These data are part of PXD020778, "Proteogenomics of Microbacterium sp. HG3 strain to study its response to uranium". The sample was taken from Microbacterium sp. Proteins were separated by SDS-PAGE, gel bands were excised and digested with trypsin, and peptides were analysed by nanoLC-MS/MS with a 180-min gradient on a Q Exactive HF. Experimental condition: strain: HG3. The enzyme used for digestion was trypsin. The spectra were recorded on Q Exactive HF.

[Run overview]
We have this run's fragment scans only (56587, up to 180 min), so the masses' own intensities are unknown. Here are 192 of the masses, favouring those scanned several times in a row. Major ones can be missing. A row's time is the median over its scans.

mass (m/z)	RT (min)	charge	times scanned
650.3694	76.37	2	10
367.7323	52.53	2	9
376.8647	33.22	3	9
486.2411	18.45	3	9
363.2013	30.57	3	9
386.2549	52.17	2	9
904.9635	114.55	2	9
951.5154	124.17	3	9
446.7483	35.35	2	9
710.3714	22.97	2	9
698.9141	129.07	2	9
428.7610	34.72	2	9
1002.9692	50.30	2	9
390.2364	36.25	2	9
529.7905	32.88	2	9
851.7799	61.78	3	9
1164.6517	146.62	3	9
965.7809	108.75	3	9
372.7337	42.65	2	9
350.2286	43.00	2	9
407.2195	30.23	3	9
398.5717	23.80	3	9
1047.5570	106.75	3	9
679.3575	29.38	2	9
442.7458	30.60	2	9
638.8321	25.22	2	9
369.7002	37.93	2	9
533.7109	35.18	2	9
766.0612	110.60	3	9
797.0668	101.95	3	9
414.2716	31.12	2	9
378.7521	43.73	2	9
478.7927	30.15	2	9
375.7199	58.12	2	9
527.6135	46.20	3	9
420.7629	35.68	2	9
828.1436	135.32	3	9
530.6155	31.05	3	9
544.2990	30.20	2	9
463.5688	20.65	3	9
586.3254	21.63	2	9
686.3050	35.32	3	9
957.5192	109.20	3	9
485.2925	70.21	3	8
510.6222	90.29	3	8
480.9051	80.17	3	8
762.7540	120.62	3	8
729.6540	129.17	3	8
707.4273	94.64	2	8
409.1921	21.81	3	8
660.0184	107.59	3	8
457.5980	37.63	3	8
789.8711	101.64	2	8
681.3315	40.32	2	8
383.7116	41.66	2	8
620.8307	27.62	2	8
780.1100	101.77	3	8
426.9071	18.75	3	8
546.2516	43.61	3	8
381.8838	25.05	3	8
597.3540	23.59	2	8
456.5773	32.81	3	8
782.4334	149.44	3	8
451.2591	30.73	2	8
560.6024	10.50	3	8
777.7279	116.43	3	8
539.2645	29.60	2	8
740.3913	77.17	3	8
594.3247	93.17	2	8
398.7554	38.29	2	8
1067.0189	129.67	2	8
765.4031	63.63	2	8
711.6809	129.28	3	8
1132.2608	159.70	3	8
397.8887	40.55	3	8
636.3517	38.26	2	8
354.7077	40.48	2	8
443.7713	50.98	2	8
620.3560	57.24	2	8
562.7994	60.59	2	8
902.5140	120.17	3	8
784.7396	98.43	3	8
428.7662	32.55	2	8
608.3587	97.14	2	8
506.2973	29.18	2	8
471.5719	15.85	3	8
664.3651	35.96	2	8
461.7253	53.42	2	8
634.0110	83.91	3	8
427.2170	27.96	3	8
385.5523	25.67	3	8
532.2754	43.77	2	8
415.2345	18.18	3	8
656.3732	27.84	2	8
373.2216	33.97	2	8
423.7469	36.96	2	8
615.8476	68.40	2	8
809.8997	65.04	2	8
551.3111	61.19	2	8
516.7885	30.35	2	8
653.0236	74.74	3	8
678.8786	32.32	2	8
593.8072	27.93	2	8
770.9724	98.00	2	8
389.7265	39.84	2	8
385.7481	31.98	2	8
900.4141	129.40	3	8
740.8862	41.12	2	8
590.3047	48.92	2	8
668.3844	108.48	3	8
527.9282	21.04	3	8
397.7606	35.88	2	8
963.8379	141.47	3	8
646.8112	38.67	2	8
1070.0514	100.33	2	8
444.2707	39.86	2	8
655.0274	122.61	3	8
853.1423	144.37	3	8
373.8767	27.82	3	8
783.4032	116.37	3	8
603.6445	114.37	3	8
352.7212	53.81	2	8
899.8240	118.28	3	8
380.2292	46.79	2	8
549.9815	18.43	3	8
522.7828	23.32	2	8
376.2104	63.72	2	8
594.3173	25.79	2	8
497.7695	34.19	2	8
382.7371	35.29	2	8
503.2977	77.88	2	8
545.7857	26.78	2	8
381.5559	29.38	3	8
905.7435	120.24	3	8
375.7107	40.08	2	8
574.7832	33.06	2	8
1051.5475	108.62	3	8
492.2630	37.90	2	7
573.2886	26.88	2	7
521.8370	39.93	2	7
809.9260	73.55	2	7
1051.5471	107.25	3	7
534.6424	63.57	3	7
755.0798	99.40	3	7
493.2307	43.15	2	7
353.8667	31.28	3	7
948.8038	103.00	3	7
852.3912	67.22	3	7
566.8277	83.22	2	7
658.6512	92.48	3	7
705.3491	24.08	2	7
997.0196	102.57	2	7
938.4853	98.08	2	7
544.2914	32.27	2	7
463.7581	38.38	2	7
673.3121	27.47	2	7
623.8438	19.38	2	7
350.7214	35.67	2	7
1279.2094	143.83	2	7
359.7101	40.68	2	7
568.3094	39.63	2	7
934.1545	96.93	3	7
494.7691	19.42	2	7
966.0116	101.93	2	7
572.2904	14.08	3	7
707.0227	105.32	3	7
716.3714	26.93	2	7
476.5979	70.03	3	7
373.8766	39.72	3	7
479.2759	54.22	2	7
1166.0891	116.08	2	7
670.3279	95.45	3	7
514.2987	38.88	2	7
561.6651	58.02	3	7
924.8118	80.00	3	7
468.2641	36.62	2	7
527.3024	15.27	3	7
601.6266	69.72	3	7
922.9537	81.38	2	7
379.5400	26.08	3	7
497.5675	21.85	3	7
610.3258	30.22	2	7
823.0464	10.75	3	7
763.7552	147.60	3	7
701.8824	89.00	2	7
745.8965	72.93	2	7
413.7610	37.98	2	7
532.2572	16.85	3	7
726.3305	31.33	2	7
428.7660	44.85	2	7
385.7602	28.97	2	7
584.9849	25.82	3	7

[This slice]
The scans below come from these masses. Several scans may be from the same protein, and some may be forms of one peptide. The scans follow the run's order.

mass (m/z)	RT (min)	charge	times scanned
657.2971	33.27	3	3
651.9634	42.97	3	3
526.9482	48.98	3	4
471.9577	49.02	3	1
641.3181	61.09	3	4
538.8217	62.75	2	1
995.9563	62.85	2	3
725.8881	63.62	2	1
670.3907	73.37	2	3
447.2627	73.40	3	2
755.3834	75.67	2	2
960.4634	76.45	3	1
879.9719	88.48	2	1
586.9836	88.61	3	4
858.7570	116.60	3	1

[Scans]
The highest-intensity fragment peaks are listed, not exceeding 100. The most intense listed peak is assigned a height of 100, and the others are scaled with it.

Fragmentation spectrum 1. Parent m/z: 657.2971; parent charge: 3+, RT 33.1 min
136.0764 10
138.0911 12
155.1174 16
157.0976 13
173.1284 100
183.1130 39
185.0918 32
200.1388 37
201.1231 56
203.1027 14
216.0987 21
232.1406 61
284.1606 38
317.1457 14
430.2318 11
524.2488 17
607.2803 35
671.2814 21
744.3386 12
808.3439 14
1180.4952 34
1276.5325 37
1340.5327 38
Proposed peptides:
  VTTTNIC(cam)GSDLHM(ox)YEGR	90%
Matched peaks: Imm-Y at 136.0764; a2 at 173.1284; b2-H2O at 183.1130; int. TT-H2O at 185.0918; b2 at 201.1231; int. TT at 203.1027; int. TN at 216.0987; y2 at 232.1406; b3-H2O at 284.1606; int. TTN at 317.1457; int. TTNI at 430.2318; y4 at 524.2488; y5-CH4SO at 607.2803; y5 at 671.2814; y6-CH4SO at 744.3386; y6 at 808.3439; y10 at 1180.4952; y11-CH4SO at 1276.5325; y11 at 1340.5327

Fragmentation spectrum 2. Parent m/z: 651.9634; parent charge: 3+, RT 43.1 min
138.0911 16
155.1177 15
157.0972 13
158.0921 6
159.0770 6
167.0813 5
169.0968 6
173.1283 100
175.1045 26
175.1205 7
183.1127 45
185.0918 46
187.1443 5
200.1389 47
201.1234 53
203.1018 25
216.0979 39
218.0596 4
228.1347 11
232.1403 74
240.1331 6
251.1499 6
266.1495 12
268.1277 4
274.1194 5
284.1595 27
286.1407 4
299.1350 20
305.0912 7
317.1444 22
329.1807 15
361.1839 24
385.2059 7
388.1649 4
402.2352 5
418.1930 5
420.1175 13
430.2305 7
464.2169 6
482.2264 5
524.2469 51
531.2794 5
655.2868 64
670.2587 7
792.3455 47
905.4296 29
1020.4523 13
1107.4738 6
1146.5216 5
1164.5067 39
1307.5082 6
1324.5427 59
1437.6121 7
Compared with scan 1, this peptide measures about 16.00 Da lighter. The peaks in common include scan 1's b2, y2 and y4. Shifted by that mass: scan 1's y5 to 655.2868, y6 to 792.3455, y10 to 1164.5067, y11 to 1324.5427.
Proposed peptides:
  VTTTNIC(cam)GSDLHMYEGR	99%
Matched peaks: y1-NH3 at 158.0921; a2 at 173.1283; y1 at 175.1205; b2-H2O at 183.1127; int. TT-H2O at 185.0918; int. NI-CO at 200.1389; b2 at 201.1234; int. TT at 203.1018; int. TN at 216.0979; int. C(cam)G at 218.0596; int. NI at 228.1347; y2 at 232.1403; int. LH at 251.1499; int. IC(cam) at 274.1194; b3-H2O at 284.1595; int. TTN-H2O at 299.1350; int. C(cam)GS at 305.0912; int. TTN at 317.1444; int. TNI at 329.1807; y3 at 361.1839; b4-H2O at 385.2059; y6-NH3^2 at 388.1649; int. TTTN at 418.1930; int. C(cam)GSD at 420.1175; int. TTNI at 430.2305; y4 at 524.2469; y5 at 655.2868; y6 at 792.3455; y7 at 905.4296; y8 at 1020.4523; y10 at 1164.5067; y11-NH3 at 1307.5082; y11 at 1324.5427; y12 at 1437.6121

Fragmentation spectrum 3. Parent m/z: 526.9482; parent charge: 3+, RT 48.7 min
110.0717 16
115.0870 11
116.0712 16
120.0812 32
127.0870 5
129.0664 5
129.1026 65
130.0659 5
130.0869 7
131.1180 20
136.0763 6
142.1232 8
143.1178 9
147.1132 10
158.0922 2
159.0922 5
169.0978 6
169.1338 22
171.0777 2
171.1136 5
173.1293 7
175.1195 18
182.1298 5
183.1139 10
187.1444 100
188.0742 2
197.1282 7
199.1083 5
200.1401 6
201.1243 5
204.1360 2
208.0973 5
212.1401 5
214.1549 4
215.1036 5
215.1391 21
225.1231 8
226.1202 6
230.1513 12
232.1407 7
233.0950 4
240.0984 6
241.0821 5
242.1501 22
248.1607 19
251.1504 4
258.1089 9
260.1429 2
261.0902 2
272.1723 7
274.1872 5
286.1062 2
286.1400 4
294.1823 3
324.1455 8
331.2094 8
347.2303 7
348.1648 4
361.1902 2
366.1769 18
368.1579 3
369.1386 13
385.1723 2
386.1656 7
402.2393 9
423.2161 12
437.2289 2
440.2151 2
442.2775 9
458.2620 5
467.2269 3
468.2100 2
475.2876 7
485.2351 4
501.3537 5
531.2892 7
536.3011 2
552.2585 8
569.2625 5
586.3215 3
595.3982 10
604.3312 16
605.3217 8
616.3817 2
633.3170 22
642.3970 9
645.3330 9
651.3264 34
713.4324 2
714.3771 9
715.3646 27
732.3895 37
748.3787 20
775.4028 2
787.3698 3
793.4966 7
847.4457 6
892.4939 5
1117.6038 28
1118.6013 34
Proposed peptides:
  VWHLDPVQEQVTK	99%
Matched peaks: Imm-H at 110.0717; y2-NH3^2 at 116.0712; y1-H2O at 129.1026; y1-NH3 at 130.0869; y1 at 147.1132; Imm-W at 159.0922; y2-H2O at 230.1513; y2 at 248.1607; y3 at 347.2303; int. HLD at 366.1769; int. QEQ-H2O at 368.1579; int. QEQ at 386.1656; b3 at 423.2161; int. WHL at 437.2289; int. DPVQ at 440.2151; y4-NH3 at 458.2620; y4 at 475.2876; int. VQEQ at 485.2351; b4 at 536.3011; int. WHLD at 552.2585; y5-H2O at 586.3215; y5 at 604.3312; b5-H2O at 633.3170; b5 at 651.3264; y6-H2O at 714.3771; y6-NH3 at 715.3646; y6 at 732.3895; b6 at 748.3787; b7 at 847.4457

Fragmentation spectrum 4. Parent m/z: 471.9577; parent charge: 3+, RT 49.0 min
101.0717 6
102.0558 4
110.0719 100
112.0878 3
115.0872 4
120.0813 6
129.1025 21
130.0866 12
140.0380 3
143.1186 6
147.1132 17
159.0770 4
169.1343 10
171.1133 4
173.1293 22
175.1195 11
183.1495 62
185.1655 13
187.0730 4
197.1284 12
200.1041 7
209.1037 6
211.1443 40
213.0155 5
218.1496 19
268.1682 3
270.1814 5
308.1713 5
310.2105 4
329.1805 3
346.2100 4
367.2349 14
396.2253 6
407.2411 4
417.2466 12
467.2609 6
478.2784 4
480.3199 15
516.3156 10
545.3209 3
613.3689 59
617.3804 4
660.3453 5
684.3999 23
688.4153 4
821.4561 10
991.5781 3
Proposed peptides:
  LPLVGIHAPVAQAK	99%
Matched peaks: Imm-Q at 101.0717; Imm-H at 110.0719; y1-H2O at 129.1025; y1-NH3 at 130.0866; int. GI-CO at 143.1186; y1 at 147.1132; int. PV-CO at 169.1343; int. GI at 171.1133; a2 at 183.1495; int. PV at 197.1284; int. AQ at 200.1041; int. HA at 209.1037; b2 at 211.1443; y2 at 218.1496; int. APV at 268.1682; int. LVG at 270.1814; int. GIH at 308.1713; y3-NH3 at 329.1805; y3 at 346.2100; int. PLVG at 367.2349; int. PVAQ at 396.2253; int. VGIH at 407.2411; y4 at 417.2466; int. PVAQA at 467.2609; b5 at 480.3199; y5 at 516.3156; y6 at 613.3689; int. PLVGIH at 617.3804; y7 at 684.3999; y10 at 991.5781

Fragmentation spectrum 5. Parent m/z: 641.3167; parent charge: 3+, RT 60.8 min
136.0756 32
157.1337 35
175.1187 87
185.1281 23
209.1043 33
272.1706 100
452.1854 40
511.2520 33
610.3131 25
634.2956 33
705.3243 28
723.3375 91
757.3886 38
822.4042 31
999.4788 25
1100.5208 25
Proposed peptides:
  HANEISAVTNQFVNSYK	99%
Matched peaks: Imm-Y at 136.0756; b2 at 209.1043; b4 at 452.1854; y4 at 511.2520; y5 at 610.3131; b6-H2O at 634.2956; b7-H2O at 705.3243; b7 at 723.3375; y6 at 757.3886; b8 at 822.4042; y8 at 999.4788; y9 at 1100.5208

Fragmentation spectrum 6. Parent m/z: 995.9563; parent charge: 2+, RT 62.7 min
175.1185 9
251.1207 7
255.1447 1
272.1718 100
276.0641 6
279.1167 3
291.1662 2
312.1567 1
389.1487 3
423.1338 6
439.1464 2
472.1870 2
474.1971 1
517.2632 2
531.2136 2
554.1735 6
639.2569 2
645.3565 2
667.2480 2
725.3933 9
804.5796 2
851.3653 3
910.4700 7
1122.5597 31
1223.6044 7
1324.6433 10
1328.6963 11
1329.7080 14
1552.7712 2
Proposed peptides:
  MFC(cam)DLTTPDGQPAVADPR	75%
  MFC(cam)DITTPDGQPAVADPR	25%
These differ only by I and L, which have the same mass.
Matched peaks (best match): y1 at 175.1185; a2 at 251.1207; y2-NH3 at 255.1447; y2 at 272.1718; int. C(cam)D at 276.0641; b2 at 279.1167; int. C(cam)DL at 389.1487; int. FC(cam)D at 423.1338; b3 at 439.1464; b4 at 554.1735; b5 at 667.2480; y7 at 725.3933; y9 at 910.4700; y11 at 1122.5597; y12 at 1223.6044; y13 at 1324.6433; y15 at 1552.7712

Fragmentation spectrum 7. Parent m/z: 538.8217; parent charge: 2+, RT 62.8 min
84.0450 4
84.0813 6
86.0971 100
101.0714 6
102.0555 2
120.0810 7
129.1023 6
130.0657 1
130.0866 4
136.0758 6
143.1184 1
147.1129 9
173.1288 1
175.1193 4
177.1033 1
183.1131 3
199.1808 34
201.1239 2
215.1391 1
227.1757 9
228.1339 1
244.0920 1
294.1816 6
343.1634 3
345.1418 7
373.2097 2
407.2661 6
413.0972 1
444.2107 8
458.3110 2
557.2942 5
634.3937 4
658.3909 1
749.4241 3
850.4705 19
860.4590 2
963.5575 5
Proposed peptides:
  ILTDQVIFK	99%
Matched peaks: Imm-Q-NH3 at 84.0450; Imm-K-NH3 at 84.0813; Imm-L/I at 86.0971; Imm-Q at 101.0714; Imm-F at 120.0810; y1-H2O at 129.1023; y1-NH3 at 130.0866; y1 at 147.1129; a2 at 199.1808; int. LT at 215.1391; b2 at 227.1757; int. QV at 228.1339; int. DQ at 244.0920; y2 at 294.1816; int. DQV at 343.1634; int. TDQ at 345.1418; y3 at 407.2661; int. TDQV at 444.2107; y5 at 634.3937; y6 at 749.4241; y7 at 850.4705; y8 at 963.5575

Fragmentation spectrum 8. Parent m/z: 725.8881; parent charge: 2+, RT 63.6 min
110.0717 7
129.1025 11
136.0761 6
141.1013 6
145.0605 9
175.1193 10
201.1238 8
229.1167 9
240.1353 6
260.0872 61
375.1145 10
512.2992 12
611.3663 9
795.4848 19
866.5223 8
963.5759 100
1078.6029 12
Proposed peptides:
  SGDIDPAALVHLSR	85%
  SGDLDPAALVHLSR	10%
These differ only by I and L, which have the same mass.
Matched peaks (best match): Imm-H at 110.0717; b2 at 145.0605; y1 at 175.1193; int. LS at 201.1238; int. DI at 229.1167; int. PAA at 240.1353; b3 at 260.0872; y4 at 512.2992; y5 at 611.3663; y7 at 795.4848; y8 at 866.5223; y9 at 963.5759; y10 at 1078.6029

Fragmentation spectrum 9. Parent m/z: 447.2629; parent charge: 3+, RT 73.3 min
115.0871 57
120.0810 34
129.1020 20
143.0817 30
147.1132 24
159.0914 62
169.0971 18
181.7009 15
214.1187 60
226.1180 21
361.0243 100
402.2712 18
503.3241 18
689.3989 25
Proposed peptides:
  AAAVPGALWTGVVK	45%
  AAAVPGAIWTGVVK	45%
These differ only by I and L, which have the same mass.
Matched peaks (best match): a2 at 115.0871; y1-H2O at 129.1020; b2 at 143.0817; y1 at 147.1132; Imm-W at 159.0914; b3 at 214.1187; int. PGA at 226.1180; y4 at 402.2712; y5 at 503.3241; y6 at 689.3989

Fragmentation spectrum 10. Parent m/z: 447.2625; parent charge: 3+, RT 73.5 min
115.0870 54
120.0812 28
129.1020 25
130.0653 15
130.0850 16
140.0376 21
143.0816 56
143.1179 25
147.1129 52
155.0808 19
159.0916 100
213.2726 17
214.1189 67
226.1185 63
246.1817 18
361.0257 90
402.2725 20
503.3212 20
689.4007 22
Proposed peptides:
  AAAVPGALWTGVVK	50%
  AAAVPGAIWTGVVK	50%
These differ only by I and L, which have the same mass.
Matched peaks (best match): a2 at 115.0870; y1-H2O at 129.1020; y1-NH3 at 130.0850; b2 at 143.0816; y1 at 147.1129; int. PG at 155.0808; Imm-W at 159.0916; b3 at 214.1189; int. PGA at 226.1185; y2 at 246.1817; y4 at 402.2725; y5 at 503.3212; y6 at 689.4007

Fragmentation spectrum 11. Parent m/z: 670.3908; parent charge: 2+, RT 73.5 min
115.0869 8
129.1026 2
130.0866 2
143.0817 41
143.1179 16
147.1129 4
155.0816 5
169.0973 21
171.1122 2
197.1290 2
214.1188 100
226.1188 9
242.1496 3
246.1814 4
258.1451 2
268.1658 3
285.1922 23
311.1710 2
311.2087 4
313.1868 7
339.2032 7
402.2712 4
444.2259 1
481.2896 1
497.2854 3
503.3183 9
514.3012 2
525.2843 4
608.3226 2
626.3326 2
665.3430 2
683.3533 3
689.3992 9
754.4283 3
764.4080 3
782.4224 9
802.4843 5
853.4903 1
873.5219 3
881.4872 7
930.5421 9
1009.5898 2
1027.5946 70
Proposed peptides:
  AAAVPGALWTGVVK	50%
  AAAVPGAIWTGVVK	50%
These differ only by I and L, which have the same mass.
Matched peaks (best match): a2 at 115.0869; y1-H2O at 129.1026; y1-NH3 at 130.0866; b2 at 143.0817; int. AV-CO at 143.1179; y1 at 147.1129; int. PG at 155.0816; int. AV at 171.1122; int. VP at 197.1290; b3 at 214.1188; int. PGA at 226.1188; int. AAV at 242.1496; y2 at 246.1814; int. TGV at 258.1451; int. AVP at 268.1658; a4 at 285.1922; b4 at 313.1868; int. AAVP at 339.2032; y4 at 402.2712; int. WTGV at 444.2259; y5 at 503.3183; y10^2 at 514.3012; int. PGALW at 525.2843; int. PGALWT at 626.3326; y6 at 689.3992; y7 at 802.4843; y8 at 873.5219; y9 at 930.5421; y10-H2O at 1009.5898; y10 at 1027.5946

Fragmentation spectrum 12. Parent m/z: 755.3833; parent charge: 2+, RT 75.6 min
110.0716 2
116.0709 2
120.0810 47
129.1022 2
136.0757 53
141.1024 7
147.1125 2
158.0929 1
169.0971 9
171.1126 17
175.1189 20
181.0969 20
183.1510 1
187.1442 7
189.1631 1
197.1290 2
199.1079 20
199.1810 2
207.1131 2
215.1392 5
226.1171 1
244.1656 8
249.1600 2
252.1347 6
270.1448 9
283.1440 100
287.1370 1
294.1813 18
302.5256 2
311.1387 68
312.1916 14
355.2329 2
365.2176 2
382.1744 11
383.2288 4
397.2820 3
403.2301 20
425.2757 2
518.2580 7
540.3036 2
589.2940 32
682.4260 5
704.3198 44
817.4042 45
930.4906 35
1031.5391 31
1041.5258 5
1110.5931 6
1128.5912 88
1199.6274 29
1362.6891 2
Proposed peptides:
  FYAPTLIDADVER	99%
Matched peaks: Imm-F at 120.0810; Imm-Y at 136.0757; int. AP-CO at 141.1024; y1-NH3 at 158.0929; int. AP at 169.0971; int. PT-CO at 171.1126; y1 at 175.1189; int. PT-H2O at 181.0969; int. TL-CO at 187.1442; int. TL-H2O at 197.1290; int. PT at 199.1079; int. TL at 215.1392; int. APT-H2O at 252.1347; int. APT at 270.1448; a2 at 283.1440; y2-NH3 at 287.1370; int. PTL-H2O at 294.1813; b2 at 311.1387; int. PTL at 312.1916; b3 at 382.1744; int. APTL at 383.2288; y3 at 403.2301; int. PTLI at 425.2757; y4 at 518.2580; int. PTLID at 540.3036; y5 at 589.2940; y6 at 704.3198; y7 at 817.4042; y8 at 930.4906; y9 at 1031.5391; y10 at 1128.5912; y11 at 1199.6274; y12 at 1362.6891

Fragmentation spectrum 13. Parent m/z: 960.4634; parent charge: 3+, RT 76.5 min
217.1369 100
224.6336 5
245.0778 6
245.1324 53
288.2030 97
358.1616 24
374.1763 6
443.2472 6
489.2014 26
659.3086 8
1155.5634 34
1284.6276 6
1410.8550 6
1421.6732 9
Proposed peptides:
  MLEDLGISVEFSHHEGGPGQNEIDLR	90%
Matched peaks: a2 at 217.1369; int. ED at 245.0778; b2 at 245.1324; y2 at 288.2030; int. LED at 358.1616; b3 at 374.1763; b4 at 489.2014; b6 at 659.3086; y11 at 1155.5634; y12 at 1284.6276; y13 at 1421.6732

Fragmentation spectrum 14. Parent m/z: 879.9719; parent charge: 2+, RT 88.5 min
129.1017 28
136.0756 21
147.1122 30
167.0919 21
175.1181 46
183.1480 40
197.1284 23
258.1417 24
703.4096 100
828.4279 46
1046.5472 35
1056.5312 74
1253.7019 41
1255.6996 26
Proposed peptides:
  RAGLSIDDLDSLLNTR	90%
Matched peaks: y1 at 175.1181; y6 at 703.4096; b8 at 828.4279; y9 at 1046.5472; b10 at 1056.5312

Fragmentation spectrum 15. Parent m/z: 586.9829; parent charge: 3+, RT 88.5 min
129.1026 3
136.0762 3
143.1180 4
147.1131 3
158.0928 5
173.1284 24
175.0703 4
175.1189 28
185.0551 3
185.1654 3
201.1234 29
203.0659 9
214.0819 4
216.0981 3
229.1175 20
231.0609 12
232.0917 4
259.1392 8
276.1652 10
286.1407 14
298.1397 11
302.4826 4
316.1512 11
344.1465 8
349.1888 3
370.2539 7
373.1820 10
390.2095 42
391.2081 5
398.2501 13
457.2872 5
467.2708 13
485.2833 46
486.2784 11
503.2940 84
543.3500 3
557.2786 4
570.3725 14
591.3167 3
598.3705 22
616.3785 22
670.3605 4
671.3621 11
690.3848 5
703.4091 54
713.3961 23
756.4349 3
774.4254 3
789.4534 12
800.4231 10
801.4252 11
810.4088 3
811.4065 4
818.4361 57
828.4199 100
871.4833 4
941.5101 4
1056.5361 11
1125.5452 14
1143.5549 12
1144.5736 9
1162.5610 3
Same neutral mass as scan 14, at another charge and at about the same time. Shared peaks include that scan's b8, b10, y1 and y6.
Proposed peptides:
  RAGLSIDDLDSLLNTR	99%
Matched peaks: y1-NH3 at 158.0928; int. LS-CO at 173.1284; int. DS-CO at 175.0703; y1 at 175.1189; int. DS-H2O at 185.0551; int. LS at 201.1234; int. DS at 203.0659; int. NT at 216.0981; int. ID at 229.1175; int. DD at 231.0609; y2-NH3 at 259.1392; y2 at 276.1652; int. SID-H2O at 298.1397; int. SID at 316.1512; int. IDD at 344.1465; a4 at 370.2539; y3-NH3 at 373.1820; y3 at 390.2095; b4 at 398.2501; a5 at 457.2872; b5-H2O at 467.2708; b5 at 485.2833; y4 at 503.2940; a6 at 570.3725; b6 at 598.3705; y5 at 616.3785; y6 at 703.4091; b7 at 713.3961; y7-H2O at 800.4231; b8-H2O at 810.4088; y7 at 818.4361; b8 at 828.4199; b9 at 941.5101; b10 at 1056.5361; b11-H2O at 1125.5452; b11 at 1143.5549

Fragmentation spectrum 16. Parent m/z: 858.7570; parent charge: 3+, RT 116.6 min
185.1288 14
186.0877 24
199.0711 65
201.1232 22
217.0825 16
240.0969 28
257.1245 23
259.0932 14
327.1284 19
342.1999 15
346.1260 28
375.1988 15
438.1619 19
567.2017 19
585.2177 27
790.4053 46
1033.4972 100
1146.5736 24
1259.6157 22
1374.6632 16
Proposed peptides:
  QGASEELIGSLDDLINEASKEAER	90%
Matched peaks: b2 at 186.0877; int. SE-H2O at 199.0711; int. SL at 201.1232; int. SE at 217.0825; b3-NH3 at 240.0969; b3 at 257.1245; int. EE at 259.0932; b4-NH3 at 327.1284; int. DLI at 342.1999; int. SEE at 346.1260; y3 at 375.1988; b6-NH3 at 585.2177; y7 at 790.4053; y9 at 1033.4972; y10 at 1146.5736

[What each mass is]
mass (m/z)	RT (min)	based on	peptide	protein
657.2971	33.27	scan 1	VTTTNIC(cam)GSDLHM(ox)YEGR	-
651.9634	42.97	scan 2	VTTTNIC(cam)GSDLHMYEGR	-
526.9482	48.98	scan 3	VWHLDPVQEQVTK	Protoporphyrinogen oxidase (A0AAD3ZYL8)
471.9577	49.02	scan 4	LPLVGIHAPVAQAK	-
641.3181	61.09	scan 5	HANEISAVTNQFVNSYK	glnA
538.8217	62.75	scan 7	ILTDQVIFK	-
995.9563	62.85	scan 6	MFC(cam)DLTTPDGQPAVADPR (I or L uncertain)	glnA
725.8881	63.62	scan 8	SGDIDPAALVHLSR	ackA
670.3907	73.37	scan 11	AAAVPGALWTGVVK (I or L uncertain)	Protoporphyrinogen oxidase (A0AAD3ZYL8)
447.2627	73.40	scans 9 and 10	AAAVPGALWTGVVK (I or L uncertain)	Protoporphyrinogen oxidase (A0AAD3ZYL8)
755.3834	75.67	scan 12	FYAPTLIDADVER	ackA
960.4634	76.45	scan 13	MLEDLGISVEFSHHEGGPGQNEIDLR	glnA
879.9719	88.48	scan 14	RAGLSIDDLDSLLNTR	ackA
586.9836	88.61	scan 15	RAGLSIDDLDSLLNTR	ackA
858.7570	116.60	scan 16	QGASEELIGSLDDLINEASKEAER	-

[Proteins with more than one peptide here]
- Scans 3, 9, 10 and 11: 2 peptides of Protoporphyrinogen oxidase (F6W70_01310, A0AAD3ZYL8, Microbacterium maritypicum). These scans cover residues 36-48 and 57-70 of its 150 residues.
- Scans 5, 6 and 13: 3 peptides of Type I glutamate--ammonia ligase (glnA, A0ACD4BAU1, Microbacterium maritypicum). These scans cover residues 91-108, 173-198 and 279-295 of its 445 residues.
- Scans 8, 12, 14 and 15: 3 peptides of Acetate kinase (ackA, A0AAJ5V9T1, Microbacterium maritypicum). These scans cover residues 109-121 and 252-281 of its 406 residues.